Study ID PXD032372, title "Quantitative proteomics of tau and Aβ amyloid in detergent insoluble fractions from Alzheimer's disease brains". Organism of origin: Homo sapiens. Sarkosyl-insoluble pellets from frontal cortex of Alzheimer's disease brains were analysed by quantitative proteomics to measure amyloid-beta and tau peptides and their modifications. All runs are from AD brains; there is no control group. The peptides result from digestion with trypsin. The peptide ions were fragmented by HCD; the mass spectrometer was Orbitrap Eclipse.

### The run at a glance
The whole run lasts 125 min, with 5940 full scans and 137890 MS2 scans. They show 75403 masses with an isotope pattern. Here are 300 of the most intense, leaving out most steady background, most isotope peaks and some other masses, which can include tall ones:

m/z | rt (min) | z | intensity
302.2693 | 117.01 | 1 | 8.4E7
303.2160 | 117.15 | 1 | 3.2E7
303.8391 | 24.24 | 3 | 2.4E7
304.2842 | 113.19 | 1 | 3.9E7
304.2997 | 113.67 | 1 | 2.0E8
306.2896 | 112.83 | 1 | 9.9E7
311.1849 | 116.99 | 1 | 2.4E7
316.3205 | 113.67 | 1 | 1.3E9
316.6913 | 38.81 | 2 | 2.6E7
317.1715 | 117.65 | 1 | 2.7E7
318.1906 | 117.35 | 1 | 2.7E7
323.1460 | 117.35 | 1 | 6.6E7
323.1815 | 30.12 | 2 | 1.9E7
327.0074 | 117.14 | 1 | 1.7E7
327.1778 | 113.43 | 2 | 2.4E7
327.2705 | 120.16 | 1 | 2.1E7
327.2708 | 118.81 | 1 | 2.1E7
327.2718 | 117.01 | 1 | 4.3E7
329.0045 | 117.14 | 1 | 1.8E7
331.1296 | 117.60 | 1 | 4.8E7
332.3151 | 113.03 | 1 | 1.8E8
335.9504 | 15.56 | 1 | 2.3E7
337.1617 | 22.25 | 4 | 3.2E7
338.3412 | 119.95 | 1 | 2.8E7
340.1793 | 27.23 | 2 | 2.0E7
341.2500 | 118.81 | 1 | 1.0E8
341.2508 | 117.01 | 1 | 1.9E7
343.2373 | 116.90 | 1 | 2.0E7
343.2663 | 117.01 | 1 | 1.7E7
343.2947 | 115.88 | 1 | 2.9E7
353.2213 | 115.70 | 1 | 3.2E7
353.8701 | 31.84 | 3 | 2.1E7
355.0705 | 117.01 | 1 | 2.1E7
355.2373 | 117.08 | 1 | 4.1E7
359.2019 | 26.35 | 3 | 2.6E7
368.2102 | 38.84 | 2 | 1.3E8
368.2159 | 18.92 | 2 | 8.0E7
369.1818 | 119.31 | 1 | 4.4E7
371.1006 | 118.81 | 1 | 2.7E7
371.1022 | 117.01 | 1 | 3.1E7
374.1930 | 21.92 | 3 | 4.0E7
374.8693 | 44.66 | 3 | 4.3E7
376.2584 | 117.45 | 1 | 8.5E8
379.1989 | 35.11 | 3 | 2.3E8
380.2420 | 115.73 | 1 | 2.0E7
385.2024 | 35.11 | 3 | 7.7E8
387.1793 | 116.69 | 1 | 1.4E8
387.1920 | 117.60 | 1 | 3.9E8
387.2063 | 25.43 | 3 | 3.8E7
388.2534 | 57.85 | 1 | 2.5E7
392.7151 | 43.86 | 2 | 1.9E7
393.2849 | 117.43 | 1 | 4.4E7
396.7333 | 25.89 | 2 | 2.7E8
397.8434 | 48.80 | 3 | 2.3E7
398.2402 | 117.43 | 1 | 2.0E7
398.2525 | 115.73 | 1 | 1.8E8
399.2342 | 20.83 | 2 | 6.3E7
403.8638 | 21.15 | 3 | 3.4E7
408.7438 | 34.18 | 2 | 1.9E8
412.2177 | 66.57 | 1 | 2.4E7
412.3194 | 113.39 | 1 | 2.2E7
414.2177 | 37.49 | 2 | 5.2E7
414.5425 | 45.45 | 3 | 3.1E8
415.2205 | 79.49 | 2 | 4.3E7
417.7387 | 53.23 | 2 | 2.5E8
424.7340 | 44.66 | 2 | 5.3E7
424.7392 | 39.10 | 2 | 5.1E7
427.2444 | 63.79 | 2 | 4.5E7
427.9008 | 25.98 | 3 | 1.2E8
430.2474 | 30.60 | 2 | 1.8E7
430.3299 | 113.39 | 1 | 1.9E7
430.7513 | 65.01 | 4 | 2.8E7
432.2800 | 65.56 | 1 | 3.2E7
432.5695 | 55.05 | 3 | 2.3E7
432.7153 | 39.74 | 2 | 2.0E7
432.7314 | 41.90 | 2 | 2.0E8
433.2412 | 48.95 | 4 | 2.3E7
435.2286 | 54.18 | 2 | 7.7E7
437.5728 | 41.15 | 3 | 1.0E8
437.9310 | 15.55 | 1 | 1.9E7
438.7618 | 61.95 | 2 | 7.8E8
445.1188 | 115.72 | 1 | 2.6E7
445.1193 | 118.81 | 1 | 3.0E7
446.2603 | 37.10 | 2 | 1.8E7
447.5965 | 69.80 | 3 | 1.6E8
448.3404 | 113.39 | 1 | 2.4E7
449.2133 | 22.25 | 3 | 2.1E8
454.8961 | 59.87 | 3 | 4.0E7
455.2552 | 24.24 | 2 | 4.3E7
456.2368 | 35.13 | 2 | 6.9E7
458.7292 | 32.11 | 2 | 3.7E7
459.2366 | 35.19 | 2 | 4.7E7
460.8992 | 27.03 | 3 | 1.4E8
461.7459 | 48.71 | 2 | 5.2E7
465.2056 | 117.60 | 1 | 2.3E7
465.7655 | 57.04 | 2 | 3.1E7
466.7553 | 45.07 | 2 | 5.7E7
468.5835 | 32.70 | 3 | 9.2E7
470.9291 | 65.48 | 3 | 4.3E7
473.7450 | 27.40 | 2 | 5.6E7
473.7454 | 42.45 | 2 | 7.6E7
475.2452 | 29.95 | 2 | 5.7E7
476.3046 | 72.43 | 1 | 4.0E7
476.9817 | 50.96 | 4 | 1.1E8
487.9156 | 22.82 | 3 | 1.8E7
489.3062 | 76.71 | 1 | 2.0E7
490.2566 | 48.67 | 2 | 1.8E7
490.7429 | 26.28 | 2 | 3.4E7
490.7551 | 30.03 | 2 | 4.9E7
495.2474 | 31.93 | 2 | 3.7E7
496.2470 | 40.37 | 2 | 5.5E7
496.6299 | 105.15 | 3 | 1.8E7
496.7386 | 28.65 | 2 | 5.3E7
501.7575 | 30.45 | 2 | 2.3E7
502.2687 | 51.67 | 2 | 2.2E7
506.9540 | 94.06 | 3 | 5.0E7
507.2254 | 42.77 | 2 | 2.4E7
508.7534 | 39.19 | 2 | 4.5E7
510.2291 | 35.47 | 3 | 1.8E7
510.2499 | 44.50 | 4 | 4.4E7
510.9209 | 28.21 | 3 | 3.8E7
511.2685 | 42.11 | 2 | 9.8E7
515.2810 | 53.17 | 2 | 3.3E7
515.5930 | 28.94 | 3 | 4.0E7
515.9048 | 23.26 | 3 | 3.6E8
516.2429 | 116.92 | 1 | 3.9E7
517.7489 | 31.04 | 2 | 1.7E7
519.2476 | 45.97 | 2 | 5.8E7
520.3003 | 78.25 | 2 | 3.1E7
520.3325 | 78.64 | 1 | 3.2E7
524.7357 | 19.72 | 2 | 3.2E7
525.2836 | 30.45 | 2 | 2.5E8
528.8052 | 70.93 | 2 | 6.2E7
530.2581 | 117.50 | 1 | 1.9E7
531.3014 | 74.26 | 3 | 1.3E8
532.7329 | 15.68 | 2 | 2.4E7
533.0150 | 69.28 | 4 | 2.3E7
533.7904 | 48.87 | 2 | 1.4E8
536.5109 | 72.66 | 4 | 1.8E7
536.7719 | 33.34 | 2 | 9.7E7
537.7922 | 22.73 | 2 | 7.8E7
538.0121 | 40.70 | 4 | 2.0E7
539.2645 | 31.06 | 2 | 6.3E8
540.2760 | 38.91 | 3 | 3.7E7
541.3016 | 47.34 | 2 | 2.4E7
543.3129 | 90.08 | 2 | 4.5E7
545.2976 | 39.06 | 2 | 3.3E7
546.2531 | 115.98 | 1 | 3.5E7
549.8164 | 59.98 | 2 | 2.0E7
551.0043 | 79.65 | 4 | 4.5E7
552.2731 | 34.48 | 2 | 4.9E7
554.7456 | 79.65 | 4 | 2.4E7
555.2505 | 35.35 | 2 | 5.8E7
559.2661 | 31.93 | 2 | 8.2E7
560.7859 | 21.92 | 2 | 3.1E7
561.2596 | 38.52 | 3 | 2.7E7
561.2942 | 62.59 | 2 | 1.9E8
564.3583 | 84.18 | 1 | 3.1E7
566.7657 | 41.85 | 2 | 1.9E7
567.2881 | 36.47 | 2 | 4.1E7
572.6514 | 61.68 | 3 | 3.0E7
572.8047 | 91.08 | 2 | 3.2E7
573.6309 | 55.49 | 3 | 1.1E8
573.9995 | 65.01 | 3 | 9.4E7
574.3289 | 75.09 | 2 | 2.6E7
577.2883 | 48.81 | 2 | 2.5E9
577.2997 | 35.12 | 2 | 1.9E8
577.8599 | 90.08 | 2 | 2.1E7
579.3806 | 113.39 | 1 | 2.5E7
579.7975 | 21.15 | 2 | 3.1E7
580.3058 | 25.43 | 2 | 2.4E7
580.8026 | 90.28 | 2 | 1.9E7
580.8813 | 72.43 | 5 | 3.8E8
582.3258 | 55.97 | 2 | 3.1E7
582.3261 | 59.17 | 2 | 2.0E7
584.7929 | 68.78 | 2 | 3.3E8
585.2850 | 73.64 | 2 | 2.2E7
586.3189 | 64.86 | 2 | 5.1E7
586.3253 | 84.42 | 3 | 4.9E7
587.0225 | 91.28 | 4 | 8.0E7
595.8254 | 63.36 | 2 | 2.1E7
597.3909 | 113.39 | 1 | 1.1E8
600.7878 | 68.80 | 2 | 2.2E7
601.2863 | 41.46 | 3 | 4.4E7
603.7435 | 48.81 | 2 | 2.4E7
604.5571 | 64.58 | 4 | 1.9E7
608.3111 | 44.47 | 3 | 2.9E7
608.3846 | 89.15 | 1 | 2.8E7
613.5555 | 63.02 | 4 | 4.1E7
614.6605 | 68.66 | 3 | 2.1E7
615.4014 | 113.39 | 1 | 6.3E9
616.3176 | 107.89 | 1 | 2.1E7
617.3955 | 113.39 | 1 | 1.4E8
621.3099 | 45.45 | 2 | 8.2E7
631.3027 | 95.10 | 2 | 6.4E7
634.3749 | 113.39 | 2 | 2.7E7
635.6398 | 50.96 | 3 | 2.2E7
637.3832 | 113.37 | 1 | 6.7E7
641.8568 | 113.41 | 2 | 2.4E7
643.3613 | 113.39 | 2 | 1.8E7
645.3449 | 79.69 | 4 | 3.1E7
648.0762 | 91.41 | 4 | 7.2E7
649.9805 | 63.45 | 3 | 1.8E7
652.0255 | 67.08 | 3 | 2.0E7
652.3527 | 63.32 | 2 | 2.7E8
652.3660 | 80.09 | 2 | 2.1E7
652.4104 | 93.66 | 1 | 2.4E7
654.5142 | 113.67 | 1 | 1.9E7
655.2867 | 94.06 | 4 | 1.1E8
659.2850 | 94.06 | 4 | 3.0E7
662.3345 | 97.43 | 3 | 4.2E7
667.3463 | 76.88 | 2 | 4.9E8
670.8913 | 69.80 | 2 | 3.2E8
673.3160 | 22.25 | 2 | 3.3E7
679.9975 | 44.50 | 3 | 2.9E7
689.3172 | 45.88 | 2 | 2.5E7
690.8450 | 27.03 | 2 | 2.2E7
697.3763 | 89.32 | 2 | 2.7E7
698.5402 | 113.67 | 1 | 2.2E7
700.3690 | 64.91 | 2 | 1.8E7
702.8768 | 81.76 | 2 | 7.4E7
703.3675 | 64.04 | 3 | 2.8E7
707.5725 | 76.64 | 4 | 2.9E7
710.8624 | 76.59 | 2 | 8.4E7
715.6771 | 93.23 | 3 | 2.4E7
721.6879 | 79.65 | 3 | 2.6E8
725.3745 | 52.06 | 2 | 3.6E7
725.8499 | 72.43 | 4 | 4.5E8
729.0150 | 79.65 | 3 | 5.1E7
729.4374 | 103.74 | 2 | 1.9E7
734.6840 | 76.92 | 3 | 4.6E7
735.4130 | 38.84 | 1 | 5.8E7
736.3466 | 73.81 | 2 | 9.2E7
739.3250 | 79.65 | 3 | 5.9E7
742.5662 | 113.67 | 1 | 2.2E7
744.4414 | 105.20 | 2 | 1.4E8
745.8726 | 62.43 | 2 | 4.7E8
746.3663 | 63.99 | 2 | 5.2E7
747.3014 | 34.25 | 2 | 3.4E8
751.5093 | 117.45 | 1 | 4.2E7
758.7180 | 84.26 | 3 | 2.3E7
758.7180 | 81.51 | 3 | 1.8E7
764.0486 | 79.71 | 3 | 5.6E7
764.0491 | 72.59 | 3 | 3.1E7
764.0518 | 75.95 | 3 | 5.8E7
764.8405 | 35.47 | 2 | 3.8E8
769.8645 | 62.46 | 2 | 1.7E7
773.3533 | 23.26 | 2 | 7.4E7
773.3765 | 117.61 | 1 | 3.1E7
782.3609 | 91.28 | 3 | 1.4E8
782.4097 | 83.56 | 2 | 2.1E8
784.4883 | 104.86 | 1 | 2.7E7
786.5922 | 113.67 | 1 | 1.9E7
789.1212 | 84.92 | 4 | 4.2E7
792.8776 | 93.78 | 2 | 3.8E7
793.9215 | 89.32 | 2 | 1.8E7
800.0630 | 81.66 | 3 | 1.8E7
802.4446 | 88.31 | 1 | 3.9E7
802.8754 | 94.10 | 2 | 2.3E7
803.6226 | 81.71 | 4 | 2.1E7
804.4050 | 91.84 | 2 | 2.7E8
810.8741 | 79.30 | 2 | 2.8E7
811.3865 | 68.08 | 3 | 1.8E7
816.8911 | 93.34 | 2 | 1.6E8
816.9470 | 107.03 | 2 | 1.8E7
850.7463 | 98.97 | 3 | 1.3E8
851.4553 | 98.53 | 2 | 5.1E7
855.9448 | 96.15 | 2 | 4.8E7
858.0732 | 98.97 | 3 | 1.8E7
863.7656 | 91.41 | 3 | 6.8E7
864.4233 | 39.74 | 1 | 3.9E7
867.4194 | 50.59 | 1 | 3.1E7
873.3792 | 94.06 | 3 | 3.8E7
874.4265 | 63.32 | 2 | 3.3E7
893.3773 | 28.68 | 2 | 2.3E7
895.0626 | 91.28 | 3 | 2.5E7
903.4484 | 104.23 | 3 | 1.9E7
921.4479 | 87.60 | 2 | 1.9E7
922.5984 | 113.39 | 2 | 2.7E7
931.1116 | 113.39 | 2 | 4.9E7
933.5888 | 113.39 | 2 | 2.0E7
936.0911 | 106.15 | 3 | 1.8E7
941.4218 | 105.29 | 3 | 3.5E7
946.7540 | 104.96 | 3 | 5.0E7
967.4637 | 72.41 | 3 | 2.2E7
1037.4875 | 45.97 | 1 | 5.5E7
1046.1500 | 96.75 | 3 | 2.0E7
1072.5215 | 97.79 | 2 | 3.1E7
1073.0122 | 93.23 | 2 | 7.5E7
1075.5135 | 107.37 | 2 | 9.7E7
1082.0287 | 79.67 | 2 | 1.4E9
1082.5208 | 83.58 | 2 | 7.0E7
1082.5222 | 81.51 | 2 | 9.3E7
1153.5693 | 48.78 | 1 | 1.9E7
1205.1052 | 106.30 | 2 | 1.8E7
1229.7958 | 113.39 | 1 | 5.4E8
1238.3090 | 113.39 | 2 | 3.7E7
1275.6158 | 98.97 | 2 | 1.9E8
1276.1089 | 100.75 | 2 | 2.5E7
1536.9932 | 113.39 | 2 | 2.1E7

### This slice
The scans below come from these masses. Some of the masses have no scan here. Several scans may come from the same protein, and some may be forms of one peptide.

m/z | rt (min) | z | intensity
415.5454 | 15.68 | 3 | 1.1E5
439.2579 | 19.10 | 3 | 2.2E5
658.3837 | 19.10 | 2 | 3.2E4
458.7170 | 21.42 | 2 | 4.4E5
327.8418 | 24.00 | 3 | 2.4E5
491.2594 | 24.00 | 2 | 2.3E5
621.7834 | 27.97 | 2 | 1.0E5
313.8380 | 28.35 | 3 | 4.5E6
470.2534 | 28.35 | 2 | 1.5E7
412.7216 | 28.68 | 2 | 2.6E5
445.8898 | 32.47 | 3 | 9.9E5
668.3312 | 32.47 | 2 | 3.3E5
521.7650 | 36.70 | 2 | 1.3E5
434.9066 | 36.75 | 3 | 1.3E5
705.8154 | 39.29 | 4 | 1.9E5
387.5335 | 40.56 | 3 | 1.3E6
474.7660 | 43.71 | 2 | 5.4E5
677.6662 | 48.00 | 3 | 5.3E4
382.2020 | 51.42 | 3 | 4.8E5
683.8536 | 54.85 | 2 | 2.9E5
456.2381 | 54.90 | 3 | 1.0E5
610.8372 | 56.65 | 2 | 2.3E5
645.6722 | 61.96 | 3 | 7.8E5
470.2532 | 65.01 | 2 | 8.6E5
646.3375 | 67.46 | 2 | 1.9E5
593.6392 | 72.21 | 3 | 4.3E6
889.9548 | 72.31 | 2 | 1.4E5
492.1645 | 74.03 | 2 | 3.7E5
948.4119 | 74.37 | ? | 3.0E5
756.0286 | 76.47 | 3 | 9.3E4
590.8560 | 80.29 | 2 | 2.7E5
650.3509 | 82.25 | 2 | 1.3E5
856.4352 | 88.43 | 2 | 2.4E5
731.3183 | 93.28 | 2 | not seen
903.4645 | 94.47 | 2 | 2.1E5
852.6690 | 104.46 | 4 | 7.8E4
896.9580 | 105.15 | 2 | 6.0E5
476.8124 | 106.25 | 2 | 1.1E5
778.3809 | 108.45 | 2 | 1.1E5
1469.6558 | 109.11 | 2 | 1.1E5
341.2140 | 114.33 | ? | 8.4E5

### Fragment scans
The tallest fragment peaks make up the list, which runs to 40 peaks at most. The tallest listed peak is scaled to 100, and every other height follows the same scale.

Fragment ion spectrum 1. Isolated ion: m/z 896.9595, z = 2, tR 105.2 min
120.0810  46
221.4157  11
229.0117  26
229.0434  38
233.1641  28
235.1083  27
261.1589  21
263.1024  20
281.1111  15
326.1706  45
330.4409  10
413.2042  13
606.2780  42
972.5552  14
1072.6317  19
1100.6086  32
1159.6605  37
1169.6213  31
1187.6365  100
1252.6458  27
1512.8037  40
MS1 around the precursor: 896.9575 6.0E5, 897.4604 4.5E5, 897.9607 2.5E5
Candidate: FLALLREEGASPLDFD (prob. 90%)
Fragment ions: 281.1111 = y2 +FD; 606.2780 = y5 +PLD; 261.1589 = b2 +FL; 972.5552 = b8; 1100.6086 = b10 +GA; 1187.6365 = b11 +S; 1512.8037 = b14 +PLD; 263.1024 = y2-H2O; 1169.6213 = b11-H2O; 233.1641 = a2; 326.1706 = internal PLD; 413.2042 = internal SPLD; 120.0810 = F immonium

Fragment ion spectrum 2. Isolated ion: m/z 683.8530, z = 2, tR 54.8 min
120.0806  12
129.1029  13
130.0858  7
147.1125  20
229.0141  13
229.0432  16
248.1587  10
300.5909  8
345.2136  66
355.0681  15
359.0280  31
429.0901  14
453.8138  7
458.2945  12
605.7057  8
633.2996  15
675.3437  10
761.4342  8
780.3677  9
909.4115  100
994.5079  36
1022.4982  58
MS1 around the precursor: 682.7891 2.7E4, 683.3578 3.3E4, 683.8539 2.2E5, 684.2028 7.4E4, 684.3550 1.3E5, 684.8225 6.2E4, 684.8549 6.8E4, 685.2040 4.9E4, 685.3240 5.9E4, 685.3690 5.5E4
Candidate: REPSYFEIPTK (prob. 99%)
Fragment ions: 147.1125 = y1 +K; 248.1587 = y2 +T; 345.2136 = y3 +P; 458.2945 = y4 +I; 633.2996 = b5; 780.3677 = b6 +F; 909.4115 = b7 +E; 1022.4982 = b8 +I; 129.1029 = y1-H2O; 130.0858 = y1-NH3; 675.3437 = p-NH3++; 120.0806 = F immonium

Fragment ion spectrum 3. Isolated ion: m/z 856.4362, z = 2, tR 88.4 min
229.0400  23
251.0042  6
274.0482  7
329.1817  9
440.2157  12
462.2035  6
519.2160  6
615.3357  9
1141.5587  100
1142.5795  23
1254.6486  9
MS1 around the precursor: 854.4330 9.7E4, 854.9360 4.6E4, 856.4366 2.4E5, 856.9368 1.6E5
Candidate: LGASEIM(ox)HAPRSRDR (prob. 60%)
Fragment ions: 1141.5587 = y9; 1254.6486 = y10 +I; 329.1817 = b4; 440.2157 = b5-H2O

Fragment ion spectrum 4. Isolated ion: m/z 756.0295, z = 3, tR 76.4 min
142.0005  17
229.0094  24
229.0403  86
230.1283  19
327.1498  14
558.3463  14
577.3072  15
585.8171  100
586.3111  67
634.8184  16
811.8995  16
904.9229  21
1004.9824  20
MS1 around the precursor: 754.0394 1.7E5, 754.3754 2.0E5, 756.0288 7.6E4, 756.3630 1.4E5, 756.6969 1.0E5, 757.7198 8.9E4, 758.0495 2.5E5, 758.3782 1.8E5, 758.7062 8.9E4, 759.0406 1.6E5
Candidate: WASLADSYSDPGLTEDGLGRR (prob. 90%)
Fragment ions: 558.3463 = y5; 585.8171 = y11++; 811.8995 = y15++; 904.9229 = y17++ +AD; 1004.9824 = y19++ +SL; 577.3072 = y11-NH3++; 634.8184 = y12-NH3++; 327.1498 = b3-H2O; 230.1283 = a2

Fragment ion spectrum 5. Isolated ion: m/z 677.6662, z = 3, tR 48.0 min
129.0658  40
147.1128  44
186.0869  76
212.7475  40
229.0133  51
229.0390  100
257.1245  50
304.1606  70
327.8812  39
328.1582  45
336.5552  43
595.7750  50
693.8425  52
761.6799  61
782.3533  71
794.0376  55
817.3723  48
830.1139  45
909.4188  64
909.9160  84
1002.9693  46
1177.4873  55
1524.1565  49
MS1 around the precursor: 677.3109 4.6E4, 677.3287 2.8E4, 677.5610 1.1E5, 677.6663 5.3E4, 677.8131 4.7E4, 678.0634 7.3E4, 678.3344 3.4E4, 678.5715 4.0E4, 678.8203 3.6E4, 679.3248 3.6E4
Candidate: unassigned

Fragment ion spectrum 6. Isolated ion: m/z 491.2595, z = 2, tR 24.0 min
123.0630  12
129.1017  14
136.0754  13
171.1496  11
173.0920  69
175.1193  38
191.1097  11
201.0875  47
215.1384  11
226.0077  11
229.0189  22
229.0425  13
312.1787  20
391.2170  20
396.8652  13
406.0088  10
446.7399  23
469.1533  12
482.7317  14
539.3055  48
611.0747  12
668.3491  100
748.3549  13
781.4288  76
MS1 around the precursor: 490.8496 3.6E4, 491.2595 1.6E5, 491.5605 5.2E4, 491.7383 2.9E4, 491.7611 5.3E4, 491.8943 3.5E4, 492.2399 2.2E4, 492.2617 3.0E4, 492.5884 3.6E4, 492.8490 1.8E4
Candidate: AEIENLHR (prob. 99%)
Fragment ions: 175.1193 = y1 +R; 312.1787 = y2 +H; 539.3055 = y4 +NL; 668.3491 = y5 +E; 781.4288 = y6 +I; 391.2170 = y6++; 201.0875 = b2 +AE; 446.7399 = y7-H2O++; 173.0920 = a2

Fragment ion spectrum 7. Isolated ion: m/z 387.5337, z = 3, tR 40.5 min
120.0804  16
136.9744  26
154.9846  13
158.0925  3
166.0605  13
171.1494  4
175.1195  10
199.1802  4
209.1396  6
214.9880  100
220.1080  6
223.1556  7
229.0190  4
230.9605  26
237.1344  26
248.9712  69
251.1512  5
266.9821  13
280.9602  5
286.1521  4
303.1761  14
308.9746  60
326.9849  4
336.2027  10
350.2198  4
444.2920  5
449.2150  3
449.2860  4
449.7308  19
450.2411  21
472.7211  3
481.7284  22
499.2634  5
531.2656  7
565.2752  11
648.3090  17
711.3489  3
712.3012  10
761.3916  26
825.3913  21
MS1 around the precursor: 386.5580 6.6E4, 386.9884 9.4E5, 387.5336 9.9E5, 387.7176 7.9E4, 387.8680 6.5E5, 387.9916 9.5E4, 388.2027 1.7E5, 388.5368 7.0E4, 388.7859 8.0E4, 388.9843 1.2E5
Candidate: VVHIM(ox)DFQR (prob. 99%)
Fragment ions: 175.1195 = y1 +R; 303.1761 = y2 +Q; 450.2411 = y3 +F; 565.2752 = y4 +D; 712.3012 = y5 +M(ox); 825.3913 = y6 +I; 481.7284 = y7++ +H; 531.2656 = y8++ +V; 336.2027 = b3 +VVH; 449.2860 = b4 +I; 711.3489 = b6 +M(ox)D; 158.0925 = y1-NH3; 286.1521 = y2-NH3; 648.3090 = y5-CH4SO; 761.3916 = y6-CH4SO; 449.7308 = y7-CH4SO++; 472.7211 = y7-H2O++; 499.2634 = y8-CH4SO++; 171.1494 = a2; 350.2198 = internal VHI; 120.0804 = F immonium

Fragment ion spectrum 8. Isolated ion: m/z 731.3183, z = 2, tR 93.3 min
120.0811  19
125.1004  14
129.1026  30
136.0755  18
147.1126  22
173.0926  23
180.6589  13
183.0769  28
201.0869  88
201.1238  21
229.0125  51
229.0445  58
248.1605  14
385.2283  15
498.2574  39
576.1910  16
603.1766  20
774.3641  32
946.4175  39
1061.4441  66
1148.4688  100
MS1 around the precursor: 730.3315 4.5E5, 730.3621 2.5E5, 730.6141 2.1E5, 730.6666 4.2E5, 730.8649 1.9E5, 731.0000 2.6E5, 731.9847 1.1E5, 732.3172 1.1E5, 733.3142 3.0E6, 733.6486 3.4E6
Candidate: AEIENEDYSYTK (prob. 90%)
Fragment ions: 147.1126 = y1 +K; 248.1605 = y2 +T; 498.2574 = y4 +SY; 1148.4688 = y9; 201.0869 = b2 +AE; 129.1026 = y1-H2O; 183.0769 = b2-H2O; 173.0926 = a2; 136.0755 = Y immonium

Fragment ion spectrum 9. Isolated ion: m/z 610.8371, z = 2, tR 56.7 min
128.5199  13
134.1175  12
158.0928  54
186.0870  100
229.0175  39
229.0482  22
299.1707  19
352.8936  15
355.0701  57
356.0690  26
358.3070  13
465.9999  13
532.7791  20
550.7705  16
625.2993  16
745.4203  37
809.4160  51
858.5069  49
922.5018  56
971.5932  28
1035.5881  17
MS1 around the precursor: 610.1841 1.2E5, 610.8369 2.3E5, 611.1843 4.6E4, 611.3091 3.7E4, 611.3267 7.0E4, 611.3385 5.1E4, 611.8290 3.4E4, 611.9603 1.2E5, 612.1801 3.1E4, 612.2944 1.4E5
Candidate: GGALLFC(cam)TVGIL (prob. 55%)
Fragment ions: 809.4160 = y7; 922.5018 = y8 +L; 1035.5881 = y9 +L; 186.0870 = b3 +GGA; 299.1707 = b4 +L; 158.0928 = a3

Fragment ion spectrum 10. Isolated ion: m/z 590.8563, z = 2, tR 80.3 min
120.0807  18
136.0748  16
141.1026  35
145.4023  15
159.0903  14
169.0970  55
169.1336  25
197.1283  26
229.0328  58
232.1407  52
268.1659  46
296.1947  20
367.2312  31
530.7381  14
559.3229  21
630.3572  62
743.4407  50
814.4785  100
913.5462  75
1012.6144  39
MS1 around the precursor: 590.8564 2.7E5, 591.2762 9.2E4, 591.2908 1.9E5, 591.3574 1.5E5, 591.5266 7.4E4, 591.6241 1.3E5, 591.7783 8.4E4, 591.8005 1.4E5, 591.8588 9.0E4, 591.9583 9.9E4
Candidate: APVVAIAVLDGR (prob. 99%)
Fragment ions: 232.1407 = y2 +GR; 559.3229 = y5 +VLD; 630.3572 = y6 +A; 743.4407 = y7 +I; 814.4785 = y8 +A; 913.5462 = y9 +V; 1012.6144 = y10 +V; 169.0970 = b2 +AP; 268.1659 = b3 +V; 367.2312 = b4 +V; 141.1026 = a2; 169.1336 = internal PV-CO; 197.1283 = internal PV; 296.1947 = internal PVV

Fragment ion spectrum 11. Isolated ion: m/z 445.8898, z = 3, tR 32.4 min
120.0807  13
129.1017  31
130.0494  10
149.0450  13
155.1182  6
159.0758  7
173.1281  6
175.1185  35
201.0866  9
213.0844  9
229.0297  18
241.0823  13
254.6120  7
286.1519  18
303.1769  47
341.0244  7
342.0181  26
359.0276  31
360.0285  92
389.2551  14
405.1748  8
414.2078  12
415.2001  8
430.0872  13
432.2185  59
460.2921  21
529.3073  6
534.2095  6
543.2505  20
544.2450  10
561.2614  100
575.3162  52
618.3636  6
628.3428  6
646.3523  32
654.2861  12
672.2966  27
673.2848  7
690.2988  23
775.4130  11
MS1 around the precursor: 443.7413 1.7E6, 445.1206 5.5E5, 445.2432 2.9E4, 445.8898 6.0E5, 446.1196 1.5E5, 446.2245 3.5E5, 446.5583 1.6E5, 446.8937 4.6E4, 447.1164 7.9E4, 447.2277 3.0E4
Candidate: KLFADAEEEQR (prob. 99%)
Fragment ions: 175.1185 = y1 +R; 303.1769 = y2 +Q; 432.2185 = y3 +E; 561.2614 = y4 +E; 690.2988 = y5 +E; 389.2551 = b3 +KLF; 460.2921 = b4 +A; 575.3162 = b5 +D; 646.3523 = b6 +A; 286.1519 = y2-NH3; 414.2078 = y3-H2O; 415.2001 = y3-NH3; 543.2505 = y4-H2O; 672.2966 = y5-H2O; 673.2848 = y5-NH3; 628.3428 = b6-H2O; 618.3636 = a6; 201.0866 = internal AE; 405.1748 = internal FADA; 120.0807 = F immonium

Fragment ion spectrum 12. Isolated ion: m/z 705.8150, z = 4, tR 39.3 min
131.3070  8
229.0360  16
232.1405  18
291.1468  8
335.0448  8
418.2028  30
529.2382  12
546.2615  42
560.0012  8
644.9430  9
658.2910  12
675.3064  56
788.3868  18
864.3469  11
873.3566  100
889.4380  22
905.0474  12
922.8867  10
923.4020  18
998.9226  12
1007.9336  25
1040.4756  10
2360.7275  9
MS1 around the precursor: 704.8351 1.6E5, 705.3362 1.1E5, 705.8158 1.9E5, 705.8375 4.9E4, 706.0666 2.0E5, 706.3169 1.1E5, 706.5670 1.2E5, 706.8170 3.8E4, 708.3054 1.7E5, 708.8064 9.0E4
Candidate: AGREEEEKEQEEEGDVSTLEQGEGR (prob. 90%)
Fragment ions: 232.1405 = y2 +GR; 418.2028 = y4 +GE; 546.2615 = y5 +Q; 675.3064 = y6 +E; 788.3868 = y7 +L; 889.4380 = y8 +T; 658.2910 = b11++; 873.3566 = b15++; 922.8867 = b16++ +V; 529.2382 = y5-NH3; 1040.4756 = b9-H2O; 864.3469 = b15-H2O++; 1007.9336 = b18-H2O++

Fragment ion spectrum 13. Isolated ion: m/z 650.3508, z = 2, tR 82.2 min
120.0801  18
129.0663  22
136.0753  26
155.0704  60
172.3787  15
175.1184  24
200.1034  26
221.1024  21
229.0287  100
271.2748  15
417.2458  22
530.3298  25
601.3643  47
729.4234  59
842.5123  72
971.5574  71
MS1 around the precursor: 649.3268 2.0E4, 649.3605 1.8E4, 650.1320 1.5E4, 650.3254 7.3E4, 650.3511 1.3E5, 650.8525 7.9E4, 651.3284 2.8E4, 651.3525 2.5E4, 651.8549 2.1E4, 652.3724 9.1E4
Candidate: AGAEELQALLER (prob. 99%)
Fragment ions: 175.1184 = y1 +R; 417.2458 = y3 +LE; 530.3298 = y4 +L; 601.3643 = y5 +A; 729.4234 = y6 +Q; 842.5123 = y7 +L; 971.5574 = y8 +E; 129.0663 = b2 +AG; 200.1034 = b3 +A

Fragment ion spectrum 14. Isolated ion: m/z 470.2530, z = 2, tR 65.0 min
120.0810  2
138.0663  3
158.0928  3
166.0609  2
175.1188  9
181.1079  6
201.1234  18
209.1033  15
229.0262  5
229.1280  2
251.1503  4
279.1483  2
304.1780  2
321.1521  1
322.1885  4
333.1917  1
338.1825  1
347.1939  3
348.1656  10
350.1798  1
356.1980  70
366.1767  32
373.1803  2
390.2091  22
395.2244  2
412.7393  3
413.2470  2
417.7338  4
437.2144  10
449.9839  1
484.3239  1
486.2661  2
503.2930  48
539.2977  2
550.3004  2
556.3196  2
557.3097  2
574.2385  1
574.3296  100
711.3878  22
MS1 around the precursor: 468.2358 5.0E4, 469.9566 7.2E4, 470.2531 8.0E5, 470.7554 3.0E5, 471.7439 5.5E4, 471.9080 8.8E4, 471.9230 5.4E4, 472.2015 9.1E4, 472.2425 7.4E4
Candidate: GGPGPAVASAR (prob. 90%)
Fragment ions: 175.1188 = y1 +R; 333.1917 = y3 +SA; 503.2930 = y5 +VA; 574.3296 = y6 +A; 366.1767 = b5; 437.2144 = b6 +A; 158.0928 = y1-NH3; 229.1280 = y2-NH3; 486.2661 = y5-NH3; 556.3196 = y6-H2O; 348.1656 = b5-H2O; 338.1825 = a5

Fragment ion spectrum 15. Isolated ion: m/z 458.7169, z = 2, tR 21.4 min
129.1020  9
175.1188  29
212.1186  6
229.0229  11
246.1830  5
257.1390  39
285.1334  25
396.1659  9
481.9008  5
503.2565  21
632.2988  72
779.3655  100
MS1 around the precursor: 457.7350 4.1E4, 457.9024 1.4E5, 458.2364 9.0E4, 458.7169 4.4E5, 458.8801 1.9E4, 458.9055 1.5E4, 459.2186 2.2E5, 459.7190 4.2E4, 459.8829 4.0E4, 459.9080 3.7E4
Candidate: HFEANNGK (prob. 90%)
Fragment ions: 503.2565 = y5; 632.2988 = y6 +E; 779.3655 = y7 +F; 285.1334 = b2 +HF; 129.1020 = y1-H2O; 396.1659 = b3-H2O; 257.1390 = a2

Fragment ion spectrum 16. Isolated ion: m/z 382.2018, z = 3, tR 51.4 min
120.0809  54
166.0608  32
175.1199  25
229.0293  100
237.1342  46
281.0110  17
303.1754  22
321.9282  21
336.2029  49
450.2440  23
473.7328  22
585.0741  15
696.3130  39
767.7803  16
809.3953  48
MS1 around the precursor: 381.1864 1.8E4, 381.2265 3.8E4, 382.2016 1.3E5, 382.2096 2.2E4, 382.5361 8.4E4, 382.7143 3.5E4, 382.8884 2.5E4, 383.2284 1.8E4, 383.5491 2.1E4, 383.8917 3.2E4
Against scan 7, the neutral mass is about 16.00 Da lighter. Shared peaks include scan 7's b3, y1, y2 and y3. Moved by the same mass, divided by the ion's charge: scan 7's y5 to 696.3130, y6 to 809.3953, y7++ to 473.7328.
Candidate: VVHIMDFQR (prob. 99%)
Fragment ions: 175.1199 = y1 +R; 303.1754 = y2 +Q; 450.2440 = y3 +F; 696.3130 = y5 +MD; 809.3953 = y6 +I; 473.7328 = y7++ +H; 336.2029 = b3 +VVH; 237.1342 = internal VH; 120.0809 = F immonium

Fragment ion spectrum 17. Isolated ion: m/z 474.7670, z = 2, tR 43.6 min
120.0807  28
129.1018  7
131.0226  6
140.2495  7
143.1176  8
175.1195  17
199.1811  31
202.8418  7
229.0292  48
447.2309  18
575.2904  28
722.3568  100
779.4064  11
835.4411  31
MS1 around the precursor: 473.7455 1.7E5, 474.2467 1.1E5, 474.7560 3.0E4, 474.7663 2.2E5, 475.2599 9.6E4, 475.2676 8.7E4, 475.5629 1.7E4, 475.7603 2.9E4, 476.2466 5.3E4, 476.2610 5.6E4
Candidate: ILFQNTGR (prob. 99%)
Fragment ions: 175.1195 = y1 +R; 447.2309 = y4 +NTG; 575.2904 = y5 +Q; 722.3568 = y6 +F; 835.4411 = y7 +L; 199.1811 = a2; 120.0807 = F immonium

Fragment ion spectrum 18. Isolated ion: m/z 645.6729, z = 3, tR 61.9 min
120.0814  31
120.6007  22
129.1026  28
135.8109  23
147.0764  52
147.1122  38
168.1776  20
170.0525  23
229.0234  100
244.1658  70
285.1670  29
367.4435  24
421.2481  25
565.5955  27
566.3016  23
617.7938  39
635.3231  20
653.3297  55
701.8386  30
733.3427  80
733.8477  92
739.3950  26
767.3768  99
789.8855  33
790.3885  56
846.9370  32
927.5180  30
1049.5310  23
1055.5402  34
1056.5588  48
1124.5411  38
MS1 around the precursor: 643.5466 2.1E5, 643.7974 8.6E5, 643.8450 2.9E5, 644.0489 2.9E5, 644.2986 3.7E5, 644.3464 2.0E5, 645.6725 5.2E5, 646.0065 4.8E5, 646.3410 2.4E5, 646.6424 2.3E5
Candidate: RGAPPSSNIEDFHGLLPK (prob. 99%)
Fragment ions: 147.1122 = y1 +K; 244.1658 = y2 +P; 1055.5402 = y9; 285.1670 = b3 +RGA; 566.3016 = b6 +PPS; 653.3297 = b7 +S; 767.3768 = b8 +N; 1124.5411 = b11 +IED; 733.3427 = b14++ +FHG; 789.8855 = b15++ +L; 129.1026 = y1-H2O; 635.3231 = b7-H2O; 120.0814 = F immonium; 733.8477 = b14++ M+1; 790.3885 = b15++ M+1

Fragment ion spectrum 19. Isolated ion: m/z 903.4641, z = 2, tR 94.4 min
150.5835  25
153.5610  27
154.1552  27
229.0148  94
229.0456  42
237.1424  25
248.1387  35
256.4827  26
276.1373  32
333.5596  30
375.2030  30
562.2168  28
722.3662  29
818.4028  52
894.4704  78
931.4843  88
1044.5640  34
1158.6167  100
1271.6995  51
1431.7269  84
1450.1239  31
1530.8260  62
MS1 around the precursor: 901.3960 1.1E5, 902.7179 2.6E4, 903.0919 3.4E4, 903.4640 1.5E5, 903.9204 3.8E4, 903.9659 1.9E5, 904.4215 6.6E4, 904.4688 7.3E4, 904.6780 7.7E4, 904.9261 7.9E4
Candidate: QFVC(cam)INILEDTQAVR (prob. 99%)
Fragment ions: 818.4028 = y7; 931.4843 = y8 +L; 1044.5640 = y9 +I; 1158.6167 = y10 +N; 1271.6995 = y11 +I; 1431.7269 = y12 +C(cam); 276.1373 = b2 +QF; 375.2030 = b3 +V; 248.1387 = a2; 894.4704 = p-H2O++

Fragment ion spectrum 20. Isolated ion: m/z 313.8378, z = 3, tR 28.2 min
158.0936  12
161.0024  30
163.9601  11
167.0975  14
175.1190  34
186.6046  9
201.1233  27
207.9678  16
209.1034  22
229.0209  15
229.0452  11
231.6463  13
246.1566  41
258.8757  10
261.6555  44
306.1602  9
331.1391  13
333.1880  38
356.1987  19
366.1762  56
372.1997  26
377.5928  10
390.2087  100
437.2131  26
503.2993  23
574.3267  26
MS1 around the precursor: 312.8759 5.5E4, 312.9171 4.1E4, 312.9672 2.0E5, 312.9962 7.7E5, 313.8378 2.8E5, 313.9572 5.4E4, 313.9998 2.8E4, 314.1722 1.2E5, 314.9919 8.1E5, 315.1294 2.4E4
Same neutral mass as scan 14, in a different charge state, but 37 min earlier. Recurring here: scan 14's b5, b6, y1, y3, y5 and y6.
Candidate: GGPGPAVASAR (prob. 99%)
Fragment ions: 175.1190 = y1 +R; 246.1566 = y2 +A; 333.1880 = y3 +S; 167.0975 = y3++; 503.2993 = y5 +VA; 574.3267 = y6 +A; 366.1762 = b5; 437.2131 = b6 +A; 158.0936 = y1-NH3

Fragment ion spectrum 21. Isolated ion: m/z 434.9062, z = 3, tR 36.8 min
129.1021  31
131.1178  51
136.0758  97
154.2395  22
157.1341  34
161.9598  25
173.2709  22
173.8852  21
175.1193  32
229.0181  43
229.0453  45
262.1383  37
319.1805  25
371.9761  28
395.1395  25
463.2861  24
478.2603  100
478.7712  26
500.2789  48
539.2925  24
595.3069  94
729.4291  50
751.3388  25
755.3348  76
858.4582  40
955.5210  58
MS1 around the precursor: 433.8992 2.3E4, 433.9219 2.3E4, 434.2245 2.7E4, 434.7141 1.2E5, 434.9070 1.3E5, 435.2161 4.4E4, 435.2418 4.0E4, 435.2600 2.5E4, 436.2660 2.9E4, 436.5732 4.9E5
Candidate: LAYPETKPEVR (prob. 99%)
Fragment ions: 175.1193 = y1 +R; 500.2789 = y4 +PEV; 729.4291 = y6 +TK; 858.4582 = y7 +E; 955.5210 = y8 +P; 478.2603 = y8++; 595.3069 = y10++ +AY; 157.1341 = a2; 136.0758 = Y immonium

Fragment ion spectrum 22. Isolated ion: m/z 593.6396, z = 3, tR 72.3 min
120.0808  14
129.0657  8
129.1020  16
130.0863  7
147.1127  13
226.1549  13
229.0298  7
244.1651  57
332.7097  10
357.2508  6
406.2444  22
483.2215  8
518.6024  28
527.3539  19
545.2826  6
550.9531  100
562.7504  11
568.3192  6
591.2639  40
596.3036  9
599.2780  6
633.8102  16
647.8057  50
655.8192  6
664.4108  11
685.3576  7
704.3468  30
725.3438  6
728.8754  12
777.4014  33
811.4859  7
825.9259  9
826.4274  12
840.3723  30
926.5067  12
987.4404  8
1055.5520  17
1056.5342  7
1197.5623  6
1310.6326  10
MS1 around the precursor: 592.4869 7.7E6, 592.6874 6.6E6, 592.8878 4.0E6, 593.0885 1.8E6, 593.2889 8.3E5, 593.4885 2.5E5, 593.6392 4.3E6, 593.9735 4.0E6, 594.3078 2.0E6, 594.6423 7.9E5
Relative to scan 18, the neutral mass is about 156.10 Da lighter. Shared peaks include scan 18's y1, y2 and y9. Shifted by that mass: that scan's b3 to 129.0657 (b2 here).
Candidate: GAPPSSNIEDFHGLLPK (prob. 99%)
Fragment ions: 147.1127 = y1 +K; 244.1651 = y2 +P; 357.2508 = y3 +L; 527.3539 = y5 +GL; 664.4108 = y6 +H; 332.7097 = y6++; 811.4859 = y7 +F; 406.2444 = y7++; 926.5067 = y8 +D; 1055.5520 = y9 +E; 685.3576 = y12++ +SNI; 728.8754 = y13++ +S; 777.4014 = y14++ +P; 518.6024 = y14+++; 825.9259 = y15++ +P; 550.9531 = y15+++; 129.0657 = b2 +GA; 129.1020 = y1-H2O; 130.0863 = y1-NH3; 226.1549 = y2-H2O; 483.2215 = internal PPSSN; 596.3036 = internal PPSSNI; 120.0808 = F immonium; 826.4274 = y15++ M+1

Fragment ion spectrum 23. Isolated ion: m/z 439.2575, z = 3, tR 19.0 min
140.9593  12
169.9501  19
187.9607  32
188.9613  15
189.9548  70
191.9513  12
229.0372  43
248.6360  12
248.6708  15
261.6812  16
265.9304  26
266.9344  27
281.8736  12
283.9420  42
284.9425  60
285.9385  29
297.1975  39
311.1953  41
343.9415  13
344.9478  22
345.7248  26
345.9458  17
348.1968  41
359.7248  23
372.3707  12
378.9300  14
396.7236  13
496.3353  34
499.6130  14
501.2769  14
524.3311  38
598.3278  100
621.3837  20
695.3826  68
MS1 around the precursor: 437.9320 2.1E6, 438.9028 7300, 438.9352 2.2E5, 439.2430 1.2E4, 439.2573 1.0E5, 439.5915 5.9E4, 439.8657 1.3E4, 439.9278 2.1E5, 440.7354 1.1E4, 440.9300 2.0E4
Candidate: RKPAAPPPSPAAR (prob. 90%)
Fragment ions: 501.2769 = y5; 598.3278 = y6 +P; 695.3826 = y7 +P; 348.1968 = y7++; 396.7236 = y8++ +P; 524.3311 = b5; 621.3837 = b6 +P; 311.1953 = b6++; 359.7248 = b7++ +P; 496.3353 = a5

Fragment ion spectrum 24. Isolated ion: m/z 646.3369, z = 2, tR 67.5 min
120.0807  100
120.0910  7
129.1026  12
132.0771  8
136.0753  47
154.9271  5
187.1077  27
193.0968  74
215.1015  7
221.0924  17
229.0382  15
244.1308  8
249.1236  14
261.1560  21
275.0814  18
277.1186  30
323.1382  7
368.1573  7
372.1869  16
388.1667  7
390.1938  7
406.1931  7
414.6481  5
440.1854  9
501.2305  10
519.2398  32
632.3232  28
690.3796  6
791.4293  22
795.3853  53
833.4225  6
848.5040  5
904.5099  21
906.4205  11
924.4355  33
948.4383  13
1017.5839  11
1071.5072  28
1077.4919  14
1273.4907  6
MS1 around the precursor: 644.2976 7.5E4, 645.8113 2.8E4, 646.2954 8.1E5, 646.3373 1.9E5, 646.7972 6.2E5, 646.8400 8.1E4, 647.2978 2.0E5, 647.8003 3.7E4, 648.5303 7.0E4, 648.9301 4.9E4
Candidate: NC(cam)LLTSDLTVR (prob. 90%)
Fragment ions: 690.3796 = y6; 791.4293 = y7 +T; 904.5099 = y8 +L; 1017.5839 = y9 +L; 275.0814 = b2 +NC(cam); 388.1667 = b3 +L
Probable second peptide in the scan: GYFEYIEENK [z=2] - 221.0924 = b2; 261.1560 = y2; 519.2398 = y4; 632.3232 = y5; 795.3853 = y6; 924.4355 = y7; 1071.5072 = y8

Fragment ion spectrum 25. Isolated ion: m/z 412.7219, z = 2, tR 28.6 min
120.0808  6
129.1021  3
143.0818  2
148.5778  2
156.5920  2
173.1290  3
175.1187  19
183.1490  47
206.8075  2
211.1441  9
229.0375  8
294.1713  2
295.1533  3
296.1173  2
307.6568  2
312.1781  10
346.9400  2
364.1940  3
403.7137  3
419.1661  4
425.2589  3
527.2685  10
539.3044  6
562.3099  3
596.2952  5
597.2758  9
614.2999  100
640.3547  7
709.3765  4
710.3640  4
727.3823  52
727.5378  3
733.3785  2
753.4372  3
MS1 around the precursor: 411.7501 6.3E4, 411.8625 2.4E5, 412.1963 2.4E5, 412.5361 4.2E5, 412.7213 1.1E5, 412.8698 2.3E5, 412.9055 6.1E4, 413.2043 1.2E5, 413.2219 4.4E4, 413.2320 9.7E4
Candidate: PLSSQHR (prob. 98%)
Fragment ions: 175.1187 = y1 +R; 312.1781 = y2 +H; 527.2685 = y4 +SQ; 614.2999 = y5 +S; 307.6568 = y5++; 727.3823 = y6 +L; 364.1940 = y6++; 211.1441 = b2 +PL; 295.1533 = y2-NH3; 596.2952 = y5-H2O; 597.2758 = y5-NH3; 709.3765 = y6-H2O; 710.3640 = y6-NH3; 183.1490 = a2; 403.7137 = p-H2O++

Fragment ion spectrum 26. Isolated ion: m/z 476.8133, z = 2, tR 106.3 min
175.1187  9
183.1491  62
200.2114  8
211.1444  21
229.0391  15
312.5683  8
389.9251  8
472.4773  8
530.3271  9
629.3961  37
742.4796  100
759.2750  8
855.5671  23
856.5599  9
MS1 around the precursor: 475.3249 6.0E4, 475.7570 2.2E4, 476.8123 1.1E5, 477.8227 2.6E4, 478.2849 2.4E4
Candidate: PILVELLR (prob. 99%)
Fragment ions: 175.1187 = y1 +R; 530.3271 = y4 +ELL; 629.3961 = y5 +V; 742.4796 = y6 +L; 855.5671 = y7 +I; 211.1444 = b2 +PI; 183.1491 = a2

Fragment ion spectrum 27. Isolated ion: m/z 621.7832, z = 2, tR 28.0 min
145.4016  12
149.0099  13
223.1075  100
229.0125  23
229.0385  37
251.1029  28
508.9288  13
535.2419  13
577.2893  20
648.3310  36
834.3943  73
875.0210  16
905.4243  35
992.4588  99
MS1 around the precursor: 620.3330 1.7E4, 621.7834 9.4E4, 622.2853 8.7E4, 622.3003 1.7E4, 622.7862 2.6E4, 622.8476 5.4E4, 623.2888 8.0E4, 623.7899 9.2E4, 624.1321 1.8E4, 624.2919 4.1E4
Candidate: SYSAGEASEVSR (prob. 90%)
Fragment ions: 577.2893 = y5; 648.3310 = y6 +A; 834.3943 = y8 +GE; 905.4243 = y9 +A; 992.4588 = y10 +S; 251.1029 = b2 +SY; 223.1075 = a2

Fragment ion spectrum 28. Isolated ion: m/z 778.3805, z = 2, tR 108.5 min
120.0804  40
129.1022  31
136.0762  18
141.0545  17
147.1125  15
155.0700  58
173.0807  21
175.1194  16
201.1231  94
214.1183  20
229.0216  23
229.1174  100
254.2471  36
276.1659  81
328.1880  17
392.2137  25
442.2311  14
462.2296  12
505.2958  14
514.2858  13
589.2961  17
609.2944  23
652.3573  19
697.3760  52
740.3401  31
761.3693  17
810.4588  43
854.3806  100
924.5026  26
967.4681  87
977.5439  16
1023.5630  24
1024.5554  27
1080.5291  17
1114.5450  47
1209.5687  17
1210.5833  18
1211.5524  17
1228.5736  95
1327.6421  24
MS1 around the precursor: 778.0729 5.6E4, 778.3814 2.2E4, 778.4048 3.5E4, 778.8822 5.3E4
Candidate: DLVNFINMFADTR (prob. 99%)
Fragment ions: 175.1194 = y1 +R; 276.1659 = y2 +T; 462.2296 = y4 +AD; 609.2944 = y5 +F; 740.3401 = y6 +M; 854.3806 = y7 +N; 967.4681 = y8 +I; 1114.5450 = y9 +F; 1228.5736 = y10 +N; 1327.6421 = y11 +V; 229.1174 = b2 +DL; 328.1880 = b3 +V; 442.2311 = b4 +N; 589.2961 = b5 +F; 1211.5524 = y10-NH3; 201.1231 = a2; 214.1183 = internal VN; 120.0804 = F immonium

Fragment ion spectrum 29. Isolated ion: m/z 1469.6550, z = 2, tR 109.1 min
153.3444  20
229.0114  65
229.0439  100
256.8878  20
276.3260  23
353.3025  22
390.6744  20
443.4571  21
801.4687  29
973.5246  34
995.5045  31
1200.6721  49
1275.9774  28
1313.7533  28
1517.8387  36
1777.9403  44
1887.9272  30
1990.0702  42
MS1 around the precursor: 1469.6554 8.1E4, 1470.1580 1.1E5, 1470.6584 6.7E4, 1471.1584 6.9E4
Candidate: DTDDDEEEPDPYGFIVQTAEIAEIAR (prob. 60%)
Fragment ions: 973.5246 = y9; 1200.6721 = y11 +VQ; 1313.7533 = y12 +I; 1517.8387 = y14 +GF; 1777.9403 = y16 +PY; 995.5045 = y18++ +PD

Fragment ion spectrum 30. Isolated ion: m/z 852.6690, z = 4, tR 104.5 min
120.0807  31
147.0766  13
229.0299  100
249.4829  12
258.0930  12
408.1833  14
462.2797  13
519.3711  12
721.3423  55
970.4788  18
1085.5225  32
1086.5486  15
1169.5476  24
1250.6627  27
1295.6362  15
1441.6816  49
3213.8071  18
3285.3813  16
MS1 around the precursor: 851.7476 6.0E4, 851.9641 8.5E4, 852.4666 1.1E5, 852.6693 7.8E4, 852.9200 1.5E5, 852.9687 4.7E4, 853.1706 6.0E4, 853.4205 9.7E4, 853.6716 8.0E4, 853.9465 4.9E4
Candidate: TGM(ox)LEELHLEPGVVQGLFPC(cam)VDELSDIHTR (prob. 60%)
Fragment ions: 970.4788 = y8; 1085.5225 = y9 +D; 1441.6816 = y12 +PC(cam)V; 721.3423 = y12++; 1169.5476 = b10; 258.0930 = internal PC(cam); 120.0807 = F immonium

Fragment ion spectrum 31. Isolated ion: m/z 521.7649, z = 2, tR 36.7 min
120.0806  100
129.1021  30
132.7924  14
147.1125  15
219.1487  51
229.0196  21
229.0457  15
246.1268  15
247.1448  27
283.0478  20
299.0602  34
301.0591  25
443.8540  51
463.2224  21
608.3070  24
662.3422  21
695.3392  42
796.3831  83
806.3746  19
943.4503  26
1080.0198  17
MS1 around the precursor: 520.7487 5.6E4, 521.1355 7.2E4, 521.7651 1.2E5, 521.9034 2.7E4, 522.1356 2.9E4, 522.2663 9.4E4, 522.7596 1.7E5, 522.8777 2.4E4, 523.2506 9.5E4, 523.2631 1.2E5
Candidate: VFTSSTC(cam)LK (prob. 99%)
Fragment ions: 147.1125 = y1 +K; 608.3070 = y5; 695.3392 = y6 +S; 796.3831 = y7 +T; 943.4503 = y8 +F; 247.1448 = b2 +VF; 129.1021 = y1-H2O; 463.2224 = y8-H2O++; 219.1487 = a2; 120.0806 = F immonium

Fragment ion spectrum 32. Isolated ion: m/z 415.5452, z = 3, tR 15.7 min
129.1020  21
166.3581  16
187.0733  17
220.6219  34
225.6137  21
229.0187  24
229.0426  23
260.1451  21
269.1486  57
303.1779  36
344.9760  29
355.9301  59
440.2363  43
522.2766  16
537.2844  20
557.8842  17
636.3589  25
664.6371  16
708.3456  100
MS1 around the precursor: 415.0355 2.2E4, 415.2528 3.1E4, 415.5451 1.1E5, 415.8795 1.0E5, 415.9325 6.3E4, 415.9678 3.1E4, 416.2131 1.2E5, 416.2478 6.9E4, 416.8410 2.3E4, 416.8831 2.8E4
Candidate: GELHRDPHGAR (prob. 90%)
Fragment ions: 303.1779 = y3 +GAR; 440.2363 = y4 +H; 220.6219 = y4++; 537.2844 = y5 +P; 269.1486 = y5++; 187.0733 = b2 +GE; 708.3456 = b6; 522.2766 = internal LHRD

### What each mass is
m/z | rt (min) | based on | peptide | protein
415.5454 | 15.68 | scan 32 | GELHRDPHGAR | IQSEC2
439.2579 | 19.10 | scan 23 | RKPAAPPPSPAAR | CEP170B
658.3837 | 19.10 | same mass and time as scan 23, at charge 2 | RKPAAPPPSPAAR | CEP170B
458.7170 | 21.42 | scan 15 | HFEANNGK | LARS1
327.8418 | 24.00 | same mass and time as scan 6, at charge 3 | AEIENLHR | MOG
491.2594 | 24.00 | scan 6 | AEIENLHR | MOG
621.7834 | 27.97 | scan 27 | SYSAGEASEVSR | HECW1
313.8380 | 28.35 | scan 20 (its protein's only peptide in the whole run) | GGPGPAVASAR | ZFTA (rests on one peptide)
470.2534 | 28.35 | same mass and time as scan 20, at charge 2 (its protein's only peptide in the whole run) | GGPGPAVASAR | ZFTA (rests on one peptide)
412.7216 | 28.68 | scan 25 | PLSSQHR | MATR3
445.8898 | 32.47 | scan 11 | KLFADAEEEQR | NSF
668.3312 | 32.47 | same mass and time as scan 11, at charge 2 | KLFADAEEEQR | NSF
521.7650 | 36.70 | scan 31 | VFTSSTC(cam)LK | HECW1
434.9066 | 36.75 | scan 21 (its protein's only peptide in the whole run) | LAYPETKPEVR | UBE3C (rests on one peptide)
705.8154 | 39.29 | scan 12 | AGREEEEKEQEEEGDVSTLEQGEGR | HECW1
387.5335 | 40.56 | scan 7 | VVHIM(ox)DFQR | MATR3
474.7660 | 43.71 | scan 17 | ILFQNTGR | CEP170B
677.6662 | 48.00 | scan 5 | unknown | -
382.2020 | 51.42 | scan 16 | VVHIMDFQR | MATR3
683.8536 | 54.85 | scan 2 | REPSYFEIPTK | CEP170B (or a close relative)
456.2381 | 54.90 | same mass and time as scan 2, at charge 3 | REPSYFEIPTK | CEP170B (or a close relative)
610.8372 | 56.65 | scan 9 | GGALLFC(cam)TVGIL (uncertain) | DHX30, if the peptide is right
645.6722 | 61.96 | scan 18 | RGAPPSSNIEDFHGLLPK | MATR3
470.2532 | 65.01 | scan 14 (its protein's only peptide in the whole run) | GGPGPAVASAR | ZFTA (rests on one peptide)
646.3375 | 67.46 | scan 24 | NC(cam)LLTSDLTVR | LMTK3
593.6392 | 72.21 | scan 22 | GAPPSSNIEDFHGLLPK | MATR3
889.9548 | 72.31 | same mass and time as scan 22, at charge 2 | GAPPSSNIEDFHGLLPK | MATR3
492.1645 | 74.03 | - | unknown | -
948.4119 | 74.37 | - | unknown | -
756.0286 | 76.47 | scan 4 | WASLADSYSDPGLTEDGLGRR | CEP170B
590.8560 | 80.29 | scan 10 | APVVAIAVLDGR | LLGL1
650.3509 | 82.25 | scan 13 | AGAEELQALLER | UBR3
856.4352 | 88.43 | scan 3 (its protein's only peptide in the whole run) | LGASEIM(ox)HAPRSRDR (uncertain) | LDLRAD4, if the peptide is right (rests on one peptide)
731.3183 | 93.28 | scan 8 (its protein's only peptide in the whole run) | AEIENEDYSYTK | SLFN12 (rests on one peptide)
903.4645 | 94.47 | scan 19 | QFVC(cam)INILEDTQAVR | WDR47
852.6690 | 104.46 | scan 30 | TGM(ox)LEELHLEPGVVQGLFPC(cam)VDELSDIHTR (uncertain) | ARHGEF2, if the peptide is right
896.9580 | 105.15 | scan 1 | FLALLREEGASPLDFD | NSF
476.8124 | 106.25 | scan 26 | PILVELLR | CTNND2 (or a close relative)
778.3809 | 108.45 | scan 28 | DLVNFINMFADTR | HECW1
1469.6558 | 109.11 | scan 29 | DTDDDEEEPDPYGFIVQTAEIAEIAR (uncertain) | CEP170B, if the peptide is right
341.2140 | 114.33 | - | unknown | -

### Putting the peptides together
- Scans 1 and 11: 2 peptides of Vesicle-fusing ATPase (NSF, P46459). These scans cover residues 304-314 and 729-744 of its 744 residues.
- Scans 2, 4, 17 and 23: 4 peptides of Centrosomal protein of 170 kDa protein B (CEP170B, Q9Y4F5). These scans cover residues 221-231, 665-685, 1080-1092 and 1460-1467 of its 1589 residues. 1 of the peptides could also come from a close relative. Scan 29 may belong here too.
- Scans 7, 16, 18, 22 and 25: 4 peptides of Matrin-3 (MATR3, P43243). These scans cover residues 96-102, 270-287 and 399-407 of its 847 residues.
- Scans 12, 27, 28 and 31: 4 peptides of E3 ubiquitin-protein ligase HECW1 (HECW1, Q76N89). These scans cover residues 497-521, 976-984, 1005-1017 and 1073-1084 of its 1606 residues.